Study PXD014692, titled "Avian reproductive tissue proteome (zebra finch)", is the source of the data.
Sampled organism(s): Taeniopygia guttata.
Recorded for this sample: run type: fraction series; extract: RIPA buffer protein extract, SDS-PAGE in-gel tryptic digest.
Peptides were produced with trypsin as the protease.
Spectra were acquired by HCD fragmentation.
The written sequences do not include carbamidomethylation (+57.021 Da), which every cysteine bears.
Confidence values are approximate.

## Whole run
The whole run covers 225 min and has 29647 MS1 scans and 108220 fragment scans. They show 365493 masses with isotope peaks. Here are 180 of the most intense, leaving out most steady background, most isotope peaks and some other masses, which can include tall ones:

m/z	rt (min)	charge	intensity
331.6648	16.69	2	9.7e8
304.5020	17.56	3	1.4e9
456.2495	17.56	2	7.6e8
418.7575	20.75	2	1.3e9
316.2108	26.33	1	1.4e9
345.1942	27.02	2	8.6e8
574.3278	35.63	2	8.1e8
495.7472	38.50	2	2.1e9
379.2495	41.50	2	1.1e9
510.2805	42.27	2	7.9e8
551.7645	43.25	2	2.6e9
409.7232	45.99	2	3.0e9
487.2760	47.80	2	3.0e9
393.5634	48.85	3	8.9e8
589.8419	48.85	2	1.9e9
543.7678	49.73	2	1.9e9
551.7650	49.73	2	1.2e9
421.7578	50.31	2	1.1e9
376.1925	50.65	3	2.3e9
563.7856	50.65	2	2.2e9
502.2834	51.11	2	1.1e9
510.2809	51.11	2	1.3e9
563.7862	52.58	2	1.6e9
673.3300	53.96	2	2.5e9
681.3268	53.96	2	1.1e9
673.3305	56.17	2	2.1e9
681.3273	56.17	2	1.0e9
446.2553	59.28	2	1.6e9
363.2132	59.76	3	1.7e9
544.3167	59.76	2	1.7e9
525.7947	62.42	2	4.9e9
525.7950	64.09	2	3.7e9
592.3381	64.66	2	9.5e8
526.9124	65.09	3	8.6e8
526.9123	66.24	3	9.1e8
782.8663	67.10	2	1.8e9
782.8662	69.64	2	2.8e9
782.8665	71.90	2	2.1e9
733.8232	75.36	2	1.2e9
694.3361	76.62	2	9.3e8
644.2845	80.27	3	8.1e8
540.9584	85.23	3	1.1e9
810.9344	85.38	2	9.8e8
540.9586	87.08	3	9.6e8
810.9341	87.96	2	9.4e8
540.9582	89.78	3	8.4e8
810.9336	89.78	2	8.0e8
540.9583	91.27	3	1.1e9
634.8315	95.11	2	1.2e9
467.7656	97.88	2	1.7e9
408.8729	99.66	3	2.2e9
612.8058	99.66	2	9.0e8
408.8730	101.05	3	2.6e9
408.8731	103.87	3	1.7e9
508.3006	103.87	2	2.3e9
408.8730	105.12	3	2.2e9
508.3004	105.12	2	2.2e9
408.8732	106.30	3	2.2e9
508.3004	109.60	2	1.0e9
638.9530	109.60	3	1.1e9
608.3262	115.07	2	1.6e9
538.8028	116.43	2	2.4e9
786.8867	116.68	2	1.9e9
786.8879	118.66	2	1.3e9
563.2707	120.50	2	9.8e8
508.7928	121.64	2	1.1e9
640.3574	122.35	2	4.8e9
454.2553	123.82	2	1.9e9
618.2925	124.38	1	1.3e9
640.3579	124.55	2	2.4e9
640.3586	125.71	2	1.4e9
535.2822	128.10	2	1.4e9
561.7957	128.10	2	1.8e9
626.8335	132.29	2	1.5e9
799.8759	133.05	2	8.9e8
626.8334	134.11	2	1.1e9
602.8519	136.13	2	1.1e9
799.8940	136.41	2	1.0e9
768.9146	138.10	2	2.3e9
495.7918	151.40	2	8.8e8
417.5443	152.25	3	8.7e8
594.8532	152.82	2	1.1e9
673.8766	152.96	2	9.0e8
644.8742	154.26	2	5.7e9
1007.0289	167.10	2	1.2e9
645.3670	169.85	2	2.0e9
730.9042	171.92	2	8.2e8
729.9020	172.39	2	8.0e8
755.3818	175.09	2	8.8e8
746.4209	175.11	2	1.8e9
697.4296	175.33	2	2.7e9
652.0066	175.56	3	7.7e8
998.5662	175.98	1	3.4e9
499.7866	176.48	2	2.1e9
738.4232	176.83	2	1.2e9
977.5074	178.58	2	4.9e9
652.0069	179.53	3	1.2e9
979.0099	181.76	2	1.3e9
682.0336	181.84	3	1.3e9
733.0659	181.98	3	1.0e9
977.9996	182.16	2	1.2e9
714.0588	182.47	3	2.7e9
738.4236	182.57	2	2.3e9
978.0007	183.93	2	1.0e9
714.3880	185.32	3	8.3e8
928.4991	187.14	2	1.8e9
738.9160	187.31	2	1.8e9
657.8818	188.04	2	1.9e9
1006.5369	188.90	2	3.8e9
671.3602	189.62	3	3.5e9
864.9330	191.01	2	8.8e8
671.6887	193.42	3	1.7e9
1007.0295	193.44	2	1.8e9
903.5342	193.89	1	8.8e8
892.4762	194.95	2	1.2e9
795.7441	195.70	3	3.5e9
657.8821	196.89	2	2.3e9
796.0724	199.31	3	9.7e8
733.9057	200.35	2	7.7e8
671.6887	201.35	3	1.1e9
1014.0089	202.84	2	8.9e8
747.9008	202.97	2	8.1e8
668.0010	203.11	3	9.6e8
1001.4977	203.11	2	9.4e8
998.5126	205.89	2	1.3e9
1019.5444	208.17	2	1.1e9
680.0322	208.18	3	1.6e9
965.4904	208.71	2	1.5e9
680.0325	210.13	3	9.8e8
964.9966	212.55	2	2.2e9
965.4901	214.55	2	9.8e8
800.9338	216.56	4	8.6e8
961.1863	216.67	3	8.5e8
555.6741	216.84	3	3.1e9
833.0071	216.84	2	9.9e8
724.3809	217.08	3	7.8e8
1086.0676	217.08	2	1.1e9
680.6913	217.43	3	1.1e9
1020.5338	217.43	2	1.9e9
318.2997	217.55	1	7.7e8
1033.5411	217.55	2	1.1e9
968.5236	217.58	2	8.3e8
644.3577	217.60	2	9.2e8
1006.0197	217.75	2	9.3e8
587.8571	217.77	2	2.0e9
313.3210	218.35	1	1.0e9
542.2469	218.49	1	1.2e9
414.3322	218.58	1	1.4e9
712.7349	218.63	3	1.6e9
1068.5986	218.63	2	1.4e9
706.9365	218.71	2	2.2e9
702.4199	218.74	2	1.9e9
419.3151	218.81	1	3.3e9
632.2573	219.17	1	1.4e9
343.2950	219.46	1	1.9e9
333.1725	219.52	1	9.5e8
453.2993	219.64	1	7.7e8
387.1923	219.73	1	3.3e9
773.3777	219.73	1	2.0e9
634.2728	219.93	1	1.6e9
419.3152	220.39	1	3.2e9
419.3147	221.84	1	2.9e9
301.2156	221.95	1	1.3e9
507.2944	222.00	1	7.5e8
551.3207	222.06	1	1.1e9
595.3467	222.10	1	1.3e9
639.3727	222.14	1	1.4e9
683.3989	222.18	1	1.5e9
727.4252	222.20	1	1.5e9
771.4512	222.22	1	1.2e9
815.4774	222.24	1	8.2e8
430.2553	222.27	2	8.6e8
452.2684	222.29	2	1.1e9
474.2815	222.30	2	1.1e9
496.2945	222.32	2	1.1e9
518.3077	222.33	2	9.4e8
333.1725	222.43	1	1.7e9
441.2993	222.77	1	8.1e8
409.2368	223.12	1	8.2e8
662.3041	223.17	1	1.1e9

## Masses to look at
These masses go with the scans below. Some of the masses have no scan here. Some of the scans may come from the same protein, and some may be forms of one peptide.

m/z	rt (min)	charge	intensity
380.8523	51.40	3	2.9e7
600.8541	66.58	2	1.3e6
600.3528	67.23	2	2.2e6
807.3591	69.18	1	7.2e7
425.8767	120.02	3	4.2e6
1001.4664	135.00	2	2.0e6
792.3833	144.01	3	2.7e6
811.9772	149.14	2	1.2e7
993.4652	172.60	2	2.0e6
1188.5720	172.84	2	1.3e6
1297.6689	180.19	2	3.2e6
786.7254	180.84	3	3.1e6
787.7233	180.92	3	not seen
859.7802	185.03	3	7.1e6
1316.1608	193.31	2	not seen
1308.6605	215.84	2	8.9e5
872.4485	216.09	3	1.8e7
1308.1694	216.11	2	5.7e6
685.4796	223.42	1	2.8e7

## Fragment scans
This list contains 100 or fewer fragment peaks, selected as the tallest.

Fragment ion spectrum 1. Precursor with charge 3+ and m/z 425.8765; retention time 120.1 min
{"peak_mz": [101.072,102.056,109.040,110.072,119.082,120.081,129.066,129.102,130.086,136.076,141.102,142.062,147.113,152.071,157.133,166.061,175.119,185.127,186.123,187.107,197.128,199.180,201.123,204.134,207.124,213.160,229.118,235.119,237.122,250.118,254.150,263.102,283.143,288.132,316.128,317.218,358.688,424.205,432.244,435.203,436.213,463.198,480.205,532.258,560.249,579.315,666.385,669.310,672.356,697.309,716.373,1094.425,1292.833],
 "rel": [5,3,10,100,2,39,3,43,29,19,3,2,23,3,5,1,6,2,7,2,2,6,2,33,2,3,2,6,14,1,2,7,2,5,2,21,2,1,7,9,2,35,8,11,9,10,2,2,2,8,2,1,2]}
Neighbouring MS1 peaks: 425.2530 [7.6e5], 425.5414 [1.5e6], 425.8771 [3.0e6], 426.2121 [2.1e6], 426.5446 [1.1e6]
Annotation: y1 +K = 147.113; y4 +ADV = 432.244; y5 +F = 579.315; y6 +H = 716.373; y6(2+) = 358.688; b2 +SV = 187.107; b6 = 560.249; b7 +H = 697.309; y1-H2O = 129.102; y1-NH3 = 130.086; a6 = 532.258; a7 = 669.310; immonium H = 110.072; immonium F = 120.081
Candidate: SVVGCGHFADVK
Confidence: high
Alternative assignments: SVVGCGHFDAVK (very low)
These differ by one swap of neighbours.

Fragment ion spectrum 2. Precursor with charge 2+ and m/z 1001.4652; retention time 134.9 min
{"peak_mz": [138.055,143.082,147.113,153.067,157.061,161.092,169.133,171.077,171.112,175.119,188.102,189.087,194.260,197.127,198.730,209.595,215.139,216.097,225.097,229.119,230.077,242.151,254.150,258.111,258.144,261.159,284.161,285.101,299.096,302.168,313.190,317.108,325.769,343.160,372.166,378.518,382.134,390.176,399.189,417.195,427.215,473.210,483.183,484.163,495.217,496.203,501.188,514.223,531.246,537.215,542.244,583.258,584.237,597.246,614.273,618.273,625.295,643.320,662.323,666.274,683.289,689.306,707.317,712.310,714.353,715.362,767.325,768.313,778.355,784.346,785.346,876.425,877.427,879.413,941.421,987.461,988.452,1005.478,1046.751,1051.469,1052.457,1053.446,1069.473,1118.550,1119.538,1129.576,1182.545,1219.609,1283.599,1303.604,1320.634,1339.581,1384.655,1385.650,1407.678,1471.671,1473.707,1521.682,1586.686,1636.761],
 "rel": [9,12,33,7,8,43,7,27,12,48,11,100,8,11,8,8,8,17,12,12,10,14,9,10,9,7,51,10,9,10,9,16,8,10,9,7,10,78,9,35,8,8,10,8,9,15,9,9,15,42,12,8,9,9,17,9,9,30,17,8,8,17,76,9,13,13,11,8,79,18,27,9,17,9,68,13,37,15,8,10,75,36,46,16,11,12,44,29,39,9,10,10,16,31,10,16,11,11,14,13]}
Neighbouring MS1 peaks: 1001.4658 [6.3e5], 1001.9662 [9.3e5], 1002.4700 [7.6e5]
Annotation: y3 +HSF = 390.176; y4 +M[Oxidation] = 537.215; y6 +GL = 707.317; y7 +A = 778.355; y8 +Y = 941.421; y9 +Q = 1069.473; y10 +I = 1182.545; y11 +T = 1283.599; y12 +T = 1384.655; y13 +S = 1471.671; b2 +ST = 189.087; b3 +I = 302.168; b4 +D = 417.195; b5 +N = 531.246; b6 +S = 618.273; y3-H2O = 372.166; y4-CH4SO = 473.210; y6-CH4SO = 643.320; y6-H2O = 689.306; y7-CH4SO = 714.353; y9-CH4SO = 1005.478; y9-H2O = 1051.469; y9-NH3 = 1052.457; y11-CH4SO = 1219.609; y15-CH4SO = 1636.761; b2-H2O = 171.077; b3-H2O = 284.161; b4-H2O = 399.189; b5-NH3 = 514.223; a2 = 161.092; internal GL = 171.112; internal TI-H2O = 197.127; internal TI = 215.139; internal HS = 225.097; internal ID = 229.119; internal DN = 230.077; internal IQ = 242.151; internal M[Oxidation]H = 285.101; internal DNS-H2O = 299.096; internal DNS = 317.108; internal IDN = 343.160
Candidate: STIDNSTTIQYAGLM[Oxidation]HSF
Confidence: very high
Alternative assignments: none

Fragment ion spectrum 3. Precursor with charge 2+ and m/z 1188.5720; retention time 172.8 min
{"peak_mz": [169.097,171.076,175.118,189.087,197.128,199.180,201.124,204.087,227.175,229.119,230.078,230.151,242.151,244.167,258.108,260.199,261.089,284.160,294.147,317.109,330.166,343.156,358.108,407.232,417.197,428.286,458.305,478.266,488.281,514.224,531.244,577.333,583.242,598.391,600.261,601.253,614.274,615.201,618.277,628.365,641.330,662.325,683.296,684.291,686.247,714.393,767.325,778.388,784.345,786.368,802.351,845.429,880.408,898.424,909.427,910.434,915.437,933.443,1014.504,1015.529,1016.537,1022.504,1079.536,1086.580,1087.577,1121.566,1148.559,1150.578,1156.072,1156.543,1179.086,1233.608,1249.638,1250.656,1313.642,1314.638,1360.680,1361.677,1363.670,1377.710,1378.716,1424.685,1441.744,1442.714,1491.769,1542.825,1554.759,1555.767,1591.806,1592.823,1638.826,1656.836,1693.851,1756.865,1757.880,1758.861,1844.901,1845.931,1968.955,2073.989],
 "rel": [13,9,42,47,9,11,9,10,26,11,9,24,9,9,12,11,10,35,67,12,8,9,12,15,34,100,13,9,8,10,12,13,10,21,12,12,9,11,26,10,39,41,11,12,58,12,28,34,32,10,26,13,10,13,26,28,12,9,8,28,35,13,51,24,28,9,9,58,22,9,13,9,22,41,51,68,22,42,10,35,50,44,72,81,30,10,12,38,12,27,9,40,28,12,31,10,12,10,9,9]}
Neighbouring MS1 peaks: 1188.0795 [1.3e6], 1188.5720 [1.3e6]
Annotation: y2 +M[Oxidation]K = 294.147; y3 +I = 407.232; y5 +SF = 641.330; y6 +H = 778.388; y7 +M = 909.427; y8 +L = 1022.504; y9 +G = 1079.536; y10 +A = 1150.578; y11 +Y = 1313.642; y13 +IQ = 1554.759; y15 +TT = 1756.865; b2 +ST = 189.087; b4 +ID = 417.197; b5 +N = 531.244; b6 +S = 618.277; b9 +TTI = 933.443; y2-CH4SO = 230.151; y5-CH4SO = 577.333; y6-CH4SO = 714.393; y7-CH4SO = 845.429; y9-CH4SO = 1015.529; y10-CH4SO = 1086.580; y11-CH4SO = 1249.638; y12-NH3 = 1424.685; y14-NH3 = 1638.826; b2-H2O = 171.076; b3-H2O = 284.160; b5-NH3 = 514.224; b6-H2O = 600.261; b6-NH3 = 601.253; b8-H2O = 802.351; b9-H2O = 915.437; internal AGL = 242.151; internal DNS = 317.109; internal TID = 330.166; y7+i = 910.434; y9-CH4SO+i = 1016.537; y10-CH4SO+i = 1087.577; y11+i = 1314.638; y13+i = 1555.767; y15+i = 1757.880
Candidate: STIDNSTTIQYAGLMHSFIM[Oxidation]K selected as M+2
Confidence: high
Alternative assignments: STIDNSTTIQ[Deamidated]YAGLMHSFIM[Oxidation]K selected as M+1 (very low)
The extra dalton could be deamidation or an isotope peak.

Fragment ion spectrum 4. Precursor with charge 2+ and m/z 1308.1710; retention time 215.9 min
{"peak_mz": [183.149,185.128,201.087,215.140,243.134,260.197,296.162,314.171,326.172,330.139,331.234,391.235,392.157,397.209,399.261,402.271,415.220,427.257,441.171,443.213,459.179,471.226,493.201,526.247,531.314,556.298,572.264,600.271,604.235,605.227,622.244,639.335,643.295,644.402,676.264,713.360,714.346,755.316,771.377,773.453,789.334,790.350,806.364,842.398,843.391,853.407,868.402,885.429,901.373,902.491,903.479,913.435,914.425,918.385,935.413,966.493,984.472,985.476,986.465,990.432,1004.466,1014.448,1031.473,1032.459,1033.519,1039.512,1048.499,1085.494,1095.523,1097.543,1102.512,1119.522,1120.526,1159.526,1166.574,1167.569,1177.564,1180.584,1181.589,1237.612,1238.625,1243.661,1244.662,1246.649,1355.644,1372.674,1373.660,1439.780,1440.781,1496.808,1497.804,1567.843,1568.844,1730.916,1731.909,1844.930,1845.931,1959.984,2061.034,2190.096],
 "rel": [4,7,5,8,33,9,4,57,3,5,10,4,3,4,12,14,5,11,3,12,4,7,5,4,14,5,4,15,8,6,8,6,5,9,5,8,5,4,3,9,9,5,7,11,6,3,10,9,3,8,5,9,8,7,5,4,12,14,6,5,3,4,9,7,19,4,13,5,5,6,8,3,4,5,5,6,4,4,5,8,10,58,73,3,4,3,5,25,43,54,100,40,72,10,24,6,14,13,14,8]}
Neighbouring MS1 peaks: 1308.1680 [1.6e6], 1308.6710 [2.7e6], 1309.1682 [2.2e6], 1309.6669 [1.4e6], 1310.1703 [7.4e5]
Annotation: y2 +IK = 260.197; y3 +A = 331.234; y4 +A = 402.271; y5 +E = 531.314; y6 +I = 644.402; y7 +E = 773.453; y8 +E = 902.491; y9 +M = 1033.519; y11 +PI = 1243.661; y13 +PV = 1439.780; y14 +G = 1496.808; y15 +A = 1567.843; y16 +Y = 1730.916; y17 +N = 1844.930; b2 +LE = 243.134; b3 +A = 314.171; b4 +I = 427.257; b5 +E = 556.298; b7 +TN = 771.377; b8 +N = 885.429; b9 +Y = 1048.499; b10 +A = 1119.522; b13 +GPV = 1372.674; b3-H2O = 296.162; b6-H2O = 639.335; b8-NH3 = 868.402; b9-NH3 = 1031.473; b10-NH3 = 1102.512; b11-NH3 = 1159.526; b13-NH3 = 1355.644; a2 = 215.140; a4 = 399.261; internal TNN = 330.139; internal NNY = 392.157; internal AIET = 415.220; internal EAIE = 443.213; internal PIME = 471.226; internal TNNY = 493.201; internal PIMEE = 600.271; y11+i = 1244.662; y13+i = 1440.781; y15+i = 1568.844
Candidate: LEAIETNNYAGPVPIMEEIEAAIK
Confidence: very high
Alternative assignments: none

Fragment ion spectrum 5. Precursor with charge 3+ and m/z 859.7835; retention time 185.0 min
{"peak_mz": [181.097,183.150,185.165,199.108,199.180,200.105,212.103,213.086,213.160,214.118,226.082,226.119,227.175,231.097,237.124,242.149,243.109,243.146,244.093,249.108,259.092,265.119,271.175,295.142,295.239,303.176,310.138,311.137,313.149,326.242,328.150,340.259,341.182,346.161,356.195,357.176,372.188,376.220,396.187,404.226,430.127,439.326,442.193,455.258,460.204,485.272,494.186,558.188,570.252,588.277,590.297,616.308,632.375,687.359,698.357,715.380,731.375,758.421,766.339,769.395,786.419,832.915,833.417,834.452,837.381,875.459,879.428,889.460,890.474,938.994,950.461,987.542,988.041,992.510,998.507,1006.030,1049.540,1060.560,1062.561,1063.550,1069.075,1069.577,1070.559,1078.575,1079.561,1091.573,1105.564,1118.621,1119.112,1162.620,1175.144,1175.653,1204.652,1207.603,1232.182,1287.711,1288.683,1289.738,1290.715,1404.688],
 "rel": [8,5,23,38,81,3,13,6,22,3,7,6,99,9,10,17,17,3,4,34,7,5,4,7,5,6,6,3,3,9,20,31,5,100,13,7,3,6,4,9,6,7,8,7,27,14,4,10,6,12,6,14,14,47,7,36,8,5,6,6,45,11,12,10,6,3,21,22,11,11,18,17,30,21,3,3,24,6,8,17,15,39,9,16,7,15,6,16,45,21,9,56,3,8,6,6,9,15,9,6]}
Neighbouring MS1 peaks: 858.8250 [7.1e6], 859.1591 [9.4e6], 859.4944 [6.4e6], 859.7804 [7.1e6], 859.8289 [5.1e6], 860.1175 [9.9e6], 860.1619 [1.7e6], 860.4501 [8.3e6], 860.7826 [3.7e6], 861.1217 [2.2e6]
Annotation: y2 +TE = 249.108; y3 +P = 346.161; y4 +N = 460.204; b2 +KN = 243.146; b3 +E = 372.188; b4 +I = 485.272; b5 +M = 616.308; b6 +V = 715.380; b7 +A = 786.419; b9 +PD = 998.507; b12 +KDY = 1404.688; b14(2+) +FL = 832.915; b15(2+) +I = 889.460; b16(2+) +V = 938.994; y2-H2O = 231.097; y3-H2O = 328.150; y4-H2O = 442.193; y5-H2O = 570.252; b2-NH3 = 226.119; b6-NH3 = 698.357; b7-NH3 = 769.395; a7 = 758.421; internal NPT-H2O = 295.142; internal NPT = 313.149; internal LIV = 326.242; internal PDK = 341.182; internal IQN = 356.195; internal NEI = 357.176; internal LIVI = 439.326; internal VIQN = 455.258; internal PDKDYF = 766.339; b14(2+)+i = 833.417
Candidate: KNEIMVAPDKDYFLIVIQNPTE
Confidence: very high
Alternative assignments: none

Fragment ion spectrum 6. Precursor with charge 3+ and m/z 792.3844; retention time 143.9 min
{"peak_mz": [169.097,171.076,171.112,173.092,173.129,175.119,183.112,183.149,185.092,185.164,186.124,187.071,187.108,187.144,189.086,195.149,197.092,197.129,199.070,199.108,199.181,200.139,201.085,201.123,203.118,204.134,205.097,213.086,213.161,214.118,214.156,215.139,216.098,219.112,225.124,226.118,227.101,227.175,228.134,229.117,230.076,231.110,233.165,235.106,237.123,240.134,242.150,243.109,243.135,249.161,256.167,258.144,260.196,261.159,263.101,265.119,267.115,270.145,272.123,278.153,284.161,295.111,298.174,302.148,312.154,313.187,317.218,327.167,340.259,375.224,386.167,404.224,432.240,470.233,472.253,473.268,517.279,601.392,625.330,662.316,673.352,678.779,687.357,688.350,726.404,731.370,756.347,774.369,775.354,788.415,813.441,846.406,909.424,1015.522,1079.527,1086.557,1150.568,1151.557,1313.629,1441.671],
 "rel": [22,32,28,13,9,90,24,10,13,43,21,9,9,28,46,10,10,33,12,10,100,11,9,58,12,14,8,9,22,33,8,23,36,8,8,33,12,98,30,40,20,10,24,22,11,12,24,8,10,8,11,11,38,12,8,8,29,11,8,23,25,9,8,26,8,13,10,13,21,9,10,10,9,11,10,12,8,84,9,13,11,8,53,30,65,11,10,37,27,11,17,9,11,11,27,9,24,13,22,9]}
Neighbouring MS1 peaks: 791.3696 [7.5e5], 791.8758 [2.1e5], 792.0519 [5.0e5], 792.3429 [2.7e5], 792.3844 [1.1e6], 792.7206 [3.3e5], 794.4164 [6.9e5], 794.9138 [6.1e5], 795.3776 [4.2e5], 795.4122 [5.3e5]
Annotation: y2 +MK = 278.153; y5 +SFI = 625.330; y7 +M[Oxidation]H = 909.424; y9 +GL = 1079.527; y10 +A = 1150.568; y11 +Y = 1313.629; y12 +Q = 1441.671; b2 +ST = 189.086; b2-H2O = 171.076; b3-H2O = 284.161
Candidate: STIDNSTTIQYAGLM[Oxidation]HSFIMK selected as M+1
Confidence: moderate
Alternative assignments: STIDN[Deamidated]STTIQYAGLM[Oxidation]HSFIMK (very low)
The extra dalton could be deamidation or an isotope peak.

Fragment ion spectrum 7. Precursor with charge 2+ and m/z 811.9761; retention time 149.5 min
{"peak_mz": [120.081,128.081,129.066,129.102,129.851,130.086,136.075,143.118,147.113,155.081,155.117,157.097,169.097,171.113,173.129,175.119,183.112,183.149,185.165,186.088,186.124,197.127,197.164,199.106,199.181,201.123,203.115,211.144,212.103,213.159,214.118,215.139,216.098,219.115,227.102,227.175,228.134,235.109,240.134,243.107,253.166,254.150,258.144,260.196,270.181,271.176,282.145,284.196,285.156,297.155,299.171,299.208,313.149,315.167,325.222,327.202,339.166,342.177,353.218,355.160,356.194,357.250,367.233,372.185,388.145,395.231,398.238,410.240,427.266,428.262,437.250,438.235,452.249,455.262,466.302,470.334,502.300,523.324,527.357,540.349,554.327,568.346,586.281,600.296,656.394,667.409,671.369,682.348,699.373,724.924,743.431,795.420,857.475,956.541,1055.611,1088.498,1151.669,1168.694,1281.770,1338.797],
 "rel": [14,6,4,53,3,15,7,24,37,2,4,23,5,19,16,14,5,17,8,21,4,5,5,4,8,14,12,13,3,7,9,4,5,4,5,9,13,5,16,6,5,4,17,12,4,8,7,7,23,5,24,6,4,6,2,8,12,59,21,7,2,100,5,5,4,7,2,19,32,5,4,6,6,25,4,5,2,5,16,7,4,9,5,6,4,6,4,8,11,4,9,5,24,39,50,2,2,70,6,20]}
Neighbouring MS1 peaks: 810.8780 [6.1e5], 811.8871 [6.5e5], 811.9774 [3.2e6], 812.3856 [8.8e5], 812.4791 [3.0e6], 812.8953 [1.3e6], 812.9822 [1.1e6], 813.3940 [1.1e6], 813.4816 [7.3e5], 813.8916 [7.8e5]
Annotation: y1 +K = 147.113; y2 +I = 260.196; y3 +P = 357.250; y4 +I = 470.334; y5 +G = 527.357; y6 +E = 656.394; y7 +S = 743.431; y8 +N = 857.475; y9 +V = 956.541; y10 +V = 1055.611; y11 +I = 1168.694; y12 +I = 1281.770; y13 +G = 1338.797; b2 +GV = 157.097; b3 +Q = 285.156; b4 +G = 342.177; b5 +I = 455.262; b6 +I = 568.346; b7 +V = 667.409; y1-NH3 = 130.086; y11-NH3 = 1151.669; y14-H2O(2+) = 724.924; b5-H2O = 437.250; b5-NH3 = 438.235; a2 = 129.102; a5 = 427.266; a6 = 540.349; internal GI-CO = 143.118; internal GI = 171.113; internal IP-CO = 183.149; internal IV-CO = 185.165; internal QG = 186.088; internal VN-CO = 186.124; internal II-CO = 199.181; internal IP = 211.144; internal IV = 213.159; internal VN = 214.118; internal II = 227.175; internal VQ = 228.134; internal GII = 284.196; internal QGI = 299.171; internal NSEG = 388.145; internal VQGI = 398.238
Candidate: GVQGIIVVNSEGIPIK
Confidence: very high
Alternative assignments: none

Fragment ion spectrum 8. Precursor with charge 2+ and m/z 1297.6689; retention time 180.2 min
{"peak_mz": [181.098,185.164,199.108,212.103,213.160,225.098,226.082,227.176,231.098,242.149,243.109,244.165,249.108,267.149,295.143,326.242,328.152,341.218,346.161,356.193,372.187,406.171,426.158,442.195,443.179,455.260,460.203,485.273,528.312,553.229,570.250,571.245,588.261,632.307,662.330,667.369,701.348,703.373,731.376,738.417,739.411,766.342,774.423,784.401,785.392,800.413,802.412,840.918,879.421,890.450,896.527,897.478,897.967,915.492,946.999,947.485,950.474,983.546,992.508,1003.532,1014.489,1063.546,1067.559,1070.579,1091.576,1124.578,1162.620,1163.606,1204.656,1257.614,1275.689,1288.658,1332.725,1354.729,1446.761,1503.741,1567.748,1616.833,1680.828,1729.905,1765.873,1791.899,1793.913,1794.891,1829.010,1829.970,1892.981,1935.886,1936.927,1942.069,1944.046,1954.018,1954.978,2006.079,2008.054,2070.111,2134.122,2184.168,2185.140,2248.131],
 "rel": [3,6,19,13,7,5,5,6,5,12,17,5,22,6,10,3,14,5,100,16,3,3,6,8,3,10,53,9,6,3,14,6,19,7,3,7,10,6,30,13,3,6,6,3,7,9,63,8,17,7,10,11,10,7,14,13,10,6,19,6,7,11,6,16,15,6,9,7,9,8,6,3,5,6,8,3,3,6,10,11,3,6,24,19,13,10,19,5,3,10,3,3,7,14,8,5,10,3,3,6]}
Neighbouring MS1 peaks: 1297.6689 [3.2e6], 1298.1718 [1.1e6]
Annotation: y2 +TE = 249.108; y3 +P = 346.161; y4 +N = 460.203; y5 +Q = 588.261; y6 +I = 701.348; y7 +V = 800.413; y15 = 1791.899; b3 +KNE = 372.187; b4 +I = 485.273; b5 +M[Oxidation] = 632.307; b6 +V = 731.376; b7 +A = 802.412; b9 +PD = 1014.489; b11 +KD = 1257.614; b13 +YF = 1567.748; b14 +L = 1680.828; b14(2+) = 840.918; b15 +I = 1793.913; b16 +V = 1892.981; b16(2+) = 946.999; b17 +I = 2006.079; b17(2+) = 1003.532; b18 +Q = 2134.122; b18(2+) = 1067.559; b19(2+) +N = 1124.578; y2-H2O = 231.098; y3-H2O = 328.152; y4-H2O = 442.195; y4-NH3 = 443.179; y5-H2O = 570.250; b7-CH4SO = 738.417; b7-H2O = 784.401; b7-NH3 = 785.392; b13-CH4SO = 1503.741; b14-CH4SO = 1616.833; b15-CH4SO = 1729.905; b17-CH4SO = 1942.069; b19-CH4SO = 2184.168; p-NH3(2+) = 1288.658; internal PT-H2O = 181.098; internal IV-CO = 185.164; internal PT = 199.108; internal NP = 212.103; internal IV = 213.160; internal LI = 227.176; internal IQ = 242.149; internal QN = 243.109; internal LIV = 326.242; internal VIQ = 341.218; internal IQN = 356.193; internal VIQN = 455.260; internal PDKDYF = 766.342
Candidate: KNEIM[Oxidation]VAPDKDYFLIVIQNPTE selected as M+1
Confidence: very high
Alternative assignments: none

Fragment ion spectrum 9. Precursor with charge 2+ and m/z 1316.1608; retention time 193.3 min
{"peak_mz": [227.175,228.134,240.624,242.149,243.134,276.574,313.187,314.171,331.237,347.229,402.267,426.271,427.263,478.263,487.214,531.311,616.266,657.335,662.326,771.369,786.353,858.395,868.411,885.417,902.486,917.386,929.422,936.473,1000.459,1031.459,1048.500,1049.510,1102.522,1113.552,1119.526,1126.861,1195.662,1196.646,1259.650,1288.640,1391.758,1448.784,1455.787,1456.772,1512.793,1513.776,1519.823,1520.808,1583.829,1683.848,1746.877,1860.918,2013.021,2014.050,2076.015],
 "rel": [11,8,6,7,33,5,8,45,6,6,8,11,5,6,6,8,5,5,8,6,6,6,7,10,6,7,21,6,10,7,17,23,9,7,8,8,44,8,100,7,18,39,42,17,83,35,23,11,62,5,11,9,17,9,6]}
Against scan 4, the neutral mass is about 15.98 Da heavier. Recurring here: scan 4's b4, b8, b9, b10, y3, y4, y5 and y8. Shifted by that mass: scan 4's y9 to 1049.510, y11 to 1259.650, y13 to 1455.787, y14 to 1512.793, y15 to 1583.829.
Annotation: y3 +AIK = 331.237; y4 +A = 402.267; y5 +E = 531.311; y8 +EEI = 902.486; y9 +M[Oxidation] = 1049.510; y11 +PI = 1259.650; y13 +PV = 1455.787; y14 +G = 1512.793; y15 +A = 1583.829; y16 +Y = 1746.877; y17 +N = 1860.918; y19 +TN = 2076.015; b2 +LE = 243.134; b3 +A = 314.171; b4 +I = 427.263; b6 +ET = 657.335; b8 +NN = 885.417; b9 +Y = 1048.500; b10 +A = 1119.526; y14-CH4SO = 1448.784; y15-CH4SO = 1519.823; b8-NH3 = 868.411; b9-NH3 = 1031.459; b10-NH3 = 1102.522; internal PIM[Oxidation]EE = 616.266
Candidate: LEAIETNNYAGPVPIM[Oxidation]EEIEAAIK
Confidence: very high
Alternative assignments: none

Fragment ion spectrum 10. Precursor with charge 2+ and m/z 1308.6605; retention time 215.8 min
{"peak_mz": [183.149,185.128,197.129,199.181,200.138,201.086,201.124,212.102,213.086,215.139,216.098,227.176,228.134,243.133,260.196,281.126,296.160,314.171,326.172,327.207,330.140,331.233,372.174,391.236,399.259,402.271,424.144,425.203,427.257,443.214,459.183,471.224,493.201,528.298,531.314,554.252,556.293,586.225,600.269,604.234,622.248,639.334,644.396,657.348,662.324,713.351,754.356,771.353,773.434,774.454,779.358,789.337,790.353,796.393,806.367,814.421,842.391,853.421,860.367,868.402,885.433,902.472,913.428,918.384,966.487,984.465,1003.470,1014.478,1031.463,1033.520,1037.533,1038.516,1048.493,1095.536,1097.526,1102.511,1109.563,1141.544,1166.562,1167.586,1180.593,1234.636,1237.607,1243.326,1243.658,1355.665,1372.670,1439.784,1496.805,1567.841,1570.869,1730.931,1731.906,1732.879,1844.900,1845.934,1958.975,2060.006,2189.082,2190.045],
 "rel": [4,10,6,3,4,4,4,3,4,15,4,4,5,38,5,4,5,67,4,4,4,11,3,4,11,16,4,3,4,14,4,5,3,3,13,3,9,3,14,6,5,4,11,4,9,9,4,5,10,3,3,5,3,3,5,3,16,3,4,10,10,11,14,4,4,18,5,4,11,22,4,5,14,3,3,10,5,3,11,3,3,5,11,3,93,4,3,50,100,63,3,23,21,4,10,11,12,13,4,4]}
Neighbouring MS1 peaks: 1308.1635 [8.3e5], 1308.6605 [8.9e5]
Annotation: y2 +IK = 260.196; y3 +A = 331.233; y4 +A = 402.271; y5 +E = 531.314; y6 +I = 644.396; y7 +E = 773.434; y8 +E = 902.472; y9 +M = 1033.520; y11 +PI = 1243.658; y13 +PV = 1439.784; y14 +G = 1496.805; y15 +A = 1567.841; y18 +NNY = 1958.975; y19 +T = 2060.006; y20 +E = 2189.082; b2 +LE = 243.133; b3 +A = 314.171; b4 +I = 427.257; b5 +E = 556.293; b6 +T = 657.348; b8 +NN = 885.433; b9 +Y = 1048.493; b13 = 1372.670; b3-H2O = 296.160; b6-H2O = 639.334; b7-NH3 = 754.356; b8-NH3 = 868.402; b9-NH3 = 1031.463; b10-NH3 = 1102.511; b13-NH3 = 1355.665; a2 = 215.139; a4 = 399.259; a5 = 528.298; internal AI = 185.128; internal PV = 197.129; internal EA = 201.086; internal TN = 216.098; internal TNN = 330.140; internal EEI = 372.174; internal EAIE = 443.214; internal ETNN = 459.183; internal PIME = 471.224; internal TNNY = 493.201; internal PIMEE = 600.269; internal PIMEEI = 713.351
Candidate: LEAIETNNYAGPVPIMEEIEAAIK selected as M+1
Confidence: very high
Alternative assignments: none

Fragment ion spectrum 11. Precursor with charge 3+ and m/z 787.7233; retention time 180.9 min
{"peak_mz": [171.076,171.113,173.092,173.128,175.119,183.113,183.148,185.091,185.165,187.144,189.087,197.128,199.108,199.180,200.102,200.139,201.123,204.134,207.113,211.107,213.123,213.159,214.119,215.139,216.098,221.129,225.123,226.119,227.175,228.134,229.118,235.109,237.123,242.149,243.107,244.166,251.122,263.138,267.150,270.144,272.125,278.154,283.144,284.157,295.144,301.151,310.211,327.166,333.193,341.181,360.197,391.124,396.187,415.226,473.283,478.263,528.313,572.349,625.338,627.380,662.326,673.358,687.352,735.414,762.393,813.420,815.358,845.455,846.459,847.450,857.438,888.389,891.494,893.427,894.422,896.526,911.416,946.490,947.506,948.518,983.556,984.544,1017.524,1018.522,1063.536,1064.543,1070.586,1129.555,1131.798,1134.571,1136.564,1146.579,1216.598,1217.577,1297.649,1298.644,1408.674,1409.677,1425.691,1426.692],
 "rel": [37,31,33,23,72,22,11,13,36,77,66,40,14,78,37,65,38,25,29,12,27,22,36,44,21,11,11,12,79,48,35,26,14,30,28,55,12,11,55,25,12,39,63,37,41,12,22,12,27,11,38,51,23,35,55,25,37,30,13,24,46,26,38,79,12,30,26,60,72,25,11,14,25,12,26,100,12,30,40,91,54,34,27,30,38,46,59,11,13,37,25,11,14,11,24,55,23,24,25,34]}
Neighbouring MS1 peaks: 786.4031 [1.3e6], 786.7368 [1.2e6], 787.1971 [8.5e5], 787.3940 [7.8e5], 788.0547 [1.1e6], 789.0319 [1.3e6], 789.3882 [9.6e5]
Annotation: y2 +MK = 278.154; y5 +SFI = 625.338; y6 +H = 762.393; y7 +M = 893.427; y9 +GL = 1063.536; y10 +A = 1134.571; y11 +Y = 1297.649; y12 +Q = 1425.691; b2 +ST = 189.087; y12-NH3 = 1408.674; b2-H2O = 171.076; b3-H2O = 284.157; y7+i = 894.422; y9+i = 1064.543; y11+i = 1298.644; y12-NH3+i = 1409.677; y12+i = 1426.692
Candidate: STIDNSTTIQYAGLMHSFIMK selected as M+3
Confidence: high
Alternative assignments: none

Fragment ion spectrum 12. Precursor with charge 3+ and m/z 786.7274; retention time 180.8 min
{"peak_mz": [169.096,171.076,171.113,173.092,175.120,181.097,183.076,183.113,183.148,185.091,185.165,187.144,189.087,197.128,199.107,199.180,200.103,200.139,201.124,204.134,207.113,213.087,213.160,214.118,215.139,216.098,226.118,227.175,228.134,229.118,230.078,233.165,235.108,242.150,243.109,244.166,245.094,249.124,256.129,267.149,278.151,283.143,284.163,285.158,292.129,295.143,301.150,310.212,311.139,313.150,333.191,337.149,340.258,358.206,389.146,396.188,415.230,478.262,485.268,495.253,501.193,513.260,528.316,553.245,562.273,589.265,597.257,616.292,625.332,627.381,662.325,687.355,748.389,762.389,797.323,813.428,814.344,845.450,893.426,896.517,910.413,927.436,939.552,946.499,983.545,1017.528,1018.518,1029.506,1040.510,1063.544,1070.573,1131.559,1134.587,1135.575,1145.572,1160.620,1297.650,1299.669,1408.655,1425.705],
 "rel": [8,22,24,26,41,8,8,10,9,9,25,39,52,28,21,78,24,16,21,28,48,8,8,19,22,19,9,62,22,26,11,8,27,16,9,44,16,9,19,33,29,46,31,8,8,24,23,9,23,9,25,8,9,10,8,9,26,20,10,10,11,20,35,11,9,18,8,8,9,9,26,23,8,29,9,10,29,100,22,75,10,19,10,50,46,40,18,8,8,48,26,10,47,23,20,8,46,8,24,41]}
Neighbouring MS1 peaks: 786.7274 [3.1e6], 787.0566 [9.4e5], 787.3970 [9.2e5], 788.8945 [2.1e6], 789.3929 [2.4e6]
Relative to scan 2, the neutral mass is about 356.24 Da heavier. The peaks in common include scan 2's b2. Shifted by that mass: that scan's y6 to 1063.544 (y9 here), y7 to 1134.587 (y10 here), y8 to 1297.650 (y11 here), y9 to 1425.705 (y12 here).
Annotation: y2 +MK = 278.151; y5 +SFI = 625.332; y6 +H = 762.389; y7 +M = 893.426; y9 +GL = 1063.544; y10 +A = 1134.587; y11 +Y = 1297.650; y12 +Q = 1425.705; b2 +ST = 189.087; y8-NH3(2+) = 495.253; y12-NH3 = 1408.655; b2-H2O = 171.076; b3-H2O = 284.163
Candidate: STIDNSTTIQYAGLMHSFIMK
Confidence: high
Alternative assignments: none

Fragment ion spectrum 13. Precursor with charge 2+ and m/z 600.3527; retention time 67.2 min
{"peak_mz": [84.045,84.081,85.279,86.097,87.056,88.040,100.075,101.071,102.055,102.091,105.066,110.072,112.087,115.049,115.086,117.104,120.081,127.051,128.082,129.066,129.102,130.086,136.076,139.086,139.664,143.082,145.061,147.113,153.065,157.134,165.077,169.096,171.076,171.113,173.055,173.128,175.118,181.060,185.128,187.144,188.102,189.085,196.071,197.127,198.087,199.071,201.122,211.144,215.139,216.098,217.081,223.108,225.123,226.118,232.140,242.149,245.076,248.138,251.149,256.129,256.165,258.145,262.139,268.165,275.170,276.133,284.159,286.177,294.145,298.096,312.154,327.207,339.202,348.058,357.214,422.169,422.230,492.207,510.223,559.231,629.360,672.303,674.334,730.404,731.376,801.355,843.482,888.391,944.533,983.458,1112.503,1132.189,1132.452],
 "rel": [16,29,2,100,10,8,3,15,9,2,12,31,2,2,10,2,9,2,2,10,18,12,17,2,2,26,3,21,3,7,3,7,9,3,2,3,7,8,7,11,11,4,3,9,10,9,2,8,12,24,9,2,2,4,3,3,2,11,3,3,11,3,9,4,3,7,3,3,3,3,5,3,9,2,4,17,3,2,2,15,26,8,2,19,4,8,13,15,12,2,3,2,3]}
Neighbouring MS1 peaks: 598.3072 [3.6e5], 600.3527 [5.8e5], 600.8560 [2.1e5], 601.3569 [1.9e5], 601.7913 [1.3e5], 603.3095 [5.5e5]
Annotation: y1 +K = 147.113; y2 +Q = 275.170; y6 = 629.360; y7 +T = 730.404; y8 +L = 843.482; y9 +T = 944.533; b2 +AA = 143.082; b3 +L = 256.165; b4 +T = 357.214; y1-H2O = 129.102; y1-NH3 = 130.086; y2-NH3 = 258.145; b4-H2O = 339.202; a2 = 115.086; internal PSA = 256.129; internal ALT-H2O = 268.165; internal ALT = 286.177; immonium Q-NH3 = 84.045; immonium K-NH3 = 84.081; immonium L/I = 86.097; immonium Q = 101.071
Candidate: AALTLTPSAVQK
Confidence: very high
Alternative assignments: none

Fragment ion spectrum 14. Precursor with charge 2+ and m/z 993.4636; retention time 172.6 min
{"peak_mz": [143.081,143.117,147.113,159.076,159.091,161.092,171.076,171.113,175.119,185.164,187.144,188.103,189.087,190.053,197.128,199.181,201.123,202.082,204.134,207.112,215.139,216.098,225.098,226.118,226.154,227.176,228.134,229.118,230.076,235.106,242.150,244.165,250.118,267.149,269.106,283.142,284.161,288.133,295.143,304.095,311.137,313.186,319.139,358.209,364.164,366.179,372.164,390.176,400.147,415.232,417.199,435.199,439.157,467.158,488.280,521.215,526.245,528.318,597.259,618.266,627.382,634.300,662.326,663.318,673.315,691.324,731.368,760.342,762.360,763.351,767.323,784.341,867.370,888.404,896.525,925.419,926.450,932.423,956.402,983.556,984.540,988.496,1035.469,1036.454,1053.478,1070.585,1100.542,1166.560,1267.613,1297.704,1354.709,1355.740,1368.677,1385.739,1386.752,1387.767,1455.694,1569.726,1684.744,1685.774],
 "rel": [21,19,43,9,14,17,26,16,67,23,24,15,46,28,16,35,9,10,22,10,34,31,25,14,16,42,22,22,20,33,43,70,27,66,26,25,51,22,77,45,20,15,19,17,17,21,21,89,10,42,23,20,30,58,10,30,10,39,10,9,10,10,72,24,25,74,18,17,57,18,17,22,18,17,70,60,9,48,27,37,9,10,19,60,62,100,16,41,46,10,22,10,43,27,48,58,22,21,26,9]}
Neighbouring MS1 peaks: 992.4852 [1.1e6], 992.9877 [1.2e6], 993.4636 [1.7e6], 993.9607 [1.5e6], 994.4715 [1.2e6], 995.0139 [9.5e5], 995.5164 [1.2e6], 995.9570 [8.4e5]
Relative to scan 2, the neutral mass is about 16.00 Da lighter. The peaks in common include scan 2's b2, b4, b6 and y3. Moved by the same mass: scan 2's y4 to 521.215, y6 to 691.324, y7 to 762.360, y8 to 925.419, y9 to 1053.478.
Annotation: y3 +HSF = 390.176; y4 +M = 521.215; y5 +L = 634.300; y6 +G = 691.324; y7 +A = 762.360; y8 +Y = 925.419; y9 +Q = 1053.478; y10 +I = 1166.560; y11 +T = 1267.613; y12 +T = 1368.677; y13 +S = 1455.694; y14 +N = 1569.726; y15 +D = 1684.744; b2 +ST = 189.087; b4 +ID = 417.199; b6 +NS = 618.266; y2-H2O = 235.106; y3-H2O = 372.164; y6-H2O = 673.315; y9-H2O = 1035.469; y9-NH3 = 1036.454; b2-H2O = 171.076; b3-H2O = 284.161; a2 = 161.092; internal AGL = 242.150
Candidate: STIDNSTTIQYAGLMHSF
Confidence: very high
Alternative assignments: none

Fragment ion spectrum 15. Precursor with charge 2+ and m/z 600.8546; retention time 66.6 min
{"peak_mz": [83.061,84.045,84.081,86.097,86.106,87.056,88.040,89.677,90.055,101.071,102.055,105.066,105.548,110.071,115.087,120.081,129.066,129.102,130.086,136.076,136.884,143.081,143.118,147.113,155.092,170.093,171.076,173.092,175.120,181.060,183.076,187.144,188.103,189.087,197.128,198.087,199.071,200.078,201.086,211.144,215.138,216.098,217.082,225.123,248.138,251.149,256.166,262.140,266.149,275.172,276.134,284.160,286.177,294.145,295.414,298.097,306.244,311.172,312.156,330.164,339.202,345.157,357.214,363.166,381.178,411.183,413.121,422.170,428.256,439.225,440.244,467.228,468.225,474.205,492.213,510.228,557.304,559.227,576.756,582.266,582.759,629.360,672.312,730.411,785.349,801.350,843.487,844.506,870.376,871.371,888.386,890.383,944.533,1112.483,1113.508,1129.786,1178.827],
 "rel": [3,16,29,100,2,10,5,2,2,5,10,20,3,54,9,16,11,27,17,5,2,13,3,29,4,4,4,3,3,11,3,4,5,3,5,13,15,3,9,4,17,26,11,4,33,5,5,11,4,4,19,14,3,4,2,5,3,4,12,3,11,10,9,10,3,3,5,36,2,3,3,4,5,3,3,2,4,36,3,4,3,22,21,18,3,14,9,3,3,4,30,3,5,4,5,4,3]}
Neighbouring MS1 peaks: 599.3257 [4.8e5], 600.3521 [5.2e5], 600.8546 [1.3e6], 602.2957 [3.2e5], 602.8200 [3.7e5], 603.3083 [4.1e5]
Annotation: y1 +K = 147.113; y2 +Q = 275.172; y6 = 629.360; y7 +T = 730.411; y8 +L = 843.487; y9 +T = 944.533; b2 +AA = 143.081; b3 +L = 256.166; b4 +T = 357.214; y1-H2O = 129.102; y1-NH3 = 130.086; y4-NH3 = 428.256; b4-H2O = 339.202; a2 = 115.087; internal ALT = 286.177; immonium Q-NH3 = 84.045; immonium K-NH3 = 84.081; immonium L/I = 86.097; immonium Q = 101.071
Candidate: AALTLTPSAVQK selected as M+1
Confidence: very high
Alternative assignments: none

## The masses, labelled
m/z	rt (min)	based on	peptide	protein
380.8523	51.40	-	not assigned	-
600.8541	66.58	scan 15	AALTLTPSAVQK selected as M+1	ISCA1
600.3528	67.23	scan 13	AALTLTPSAVQK	ISCA1
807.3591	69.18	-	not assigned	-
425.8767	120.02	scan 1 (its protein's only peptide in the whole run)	SVVGCGHFADVK	CIT (rests on one peptide)
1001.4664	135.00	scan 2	STIDNSTTIQYAGLM[Oxidation]HSF	Dynein light chain roadblock (B5FZN6)
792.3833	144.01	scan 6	STIDNSTTIQYAGLM[Oxidation]HSFIMK selected as M+1 (uncertain)	Dynein light chain roadblock (B5FZN6)
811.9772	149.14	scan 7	GVQGIIVVNSEGIPIK	Dynein light chain roadblock (B5FZN6)
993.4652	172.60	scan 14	STIDNSTTIQYAGLMHSF	Dynein light chain roadblock (B5FZN6)
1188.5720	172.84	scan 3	STIDNSTTIQYAGLMHSFIM[Oxidation]K selected as M+2	Dynein light chain roadblock (B5FZN6)
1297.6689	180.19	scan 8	KNEIM[Oxidation]VAPDKDYFLIVIQNPTE selected as M+1	Dynein light chain roadblock (B5FZN6)
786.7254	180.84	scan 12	STIDNSTTIQYAGLMHSFIMK	Dynein light chain roadblock (B5FZN6)
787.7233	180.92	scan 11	STIDNSTTIQYAGLMHSFIMK selected as M+3	Dynein light chain roadblock (B5FZN6)
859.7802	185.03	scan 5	KNEIMVAPDKDYFLIVIQNPTE	Dynein light chain roadblock (B5FZN6)
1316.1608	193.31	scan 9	LEAIETNNYAGPVPIM[Oxidation]EEIEAAIK	Gamma-glutamylcyclotransferase (B5FXG3)
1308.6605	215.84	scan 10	LEAIETNNYAGPVPIMEEIEAAIK selected as M+1	Gamma-glutamylcyclotransferase (B5FXG3)
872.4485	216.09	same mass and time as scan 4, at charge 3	LEAIETNNYAGPVPIMEEIEAAIK	Gamma-glutamylcyclotransferase (B5FXG3)
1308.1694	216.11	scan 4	LEAIETNNYAGPVPIMEEIEAAIK	Gamma-glutamylcyclotransferase (B5FXG3)
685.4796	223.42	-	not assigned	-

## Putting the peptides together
- Scans 2, 3, 5, 6, 7, 8, 11, 12 and 14: 4 peptides of Dynein light chain roadblock (B5FZN6). These scans cover residues 16-52 and 75-96 of its 96 residues.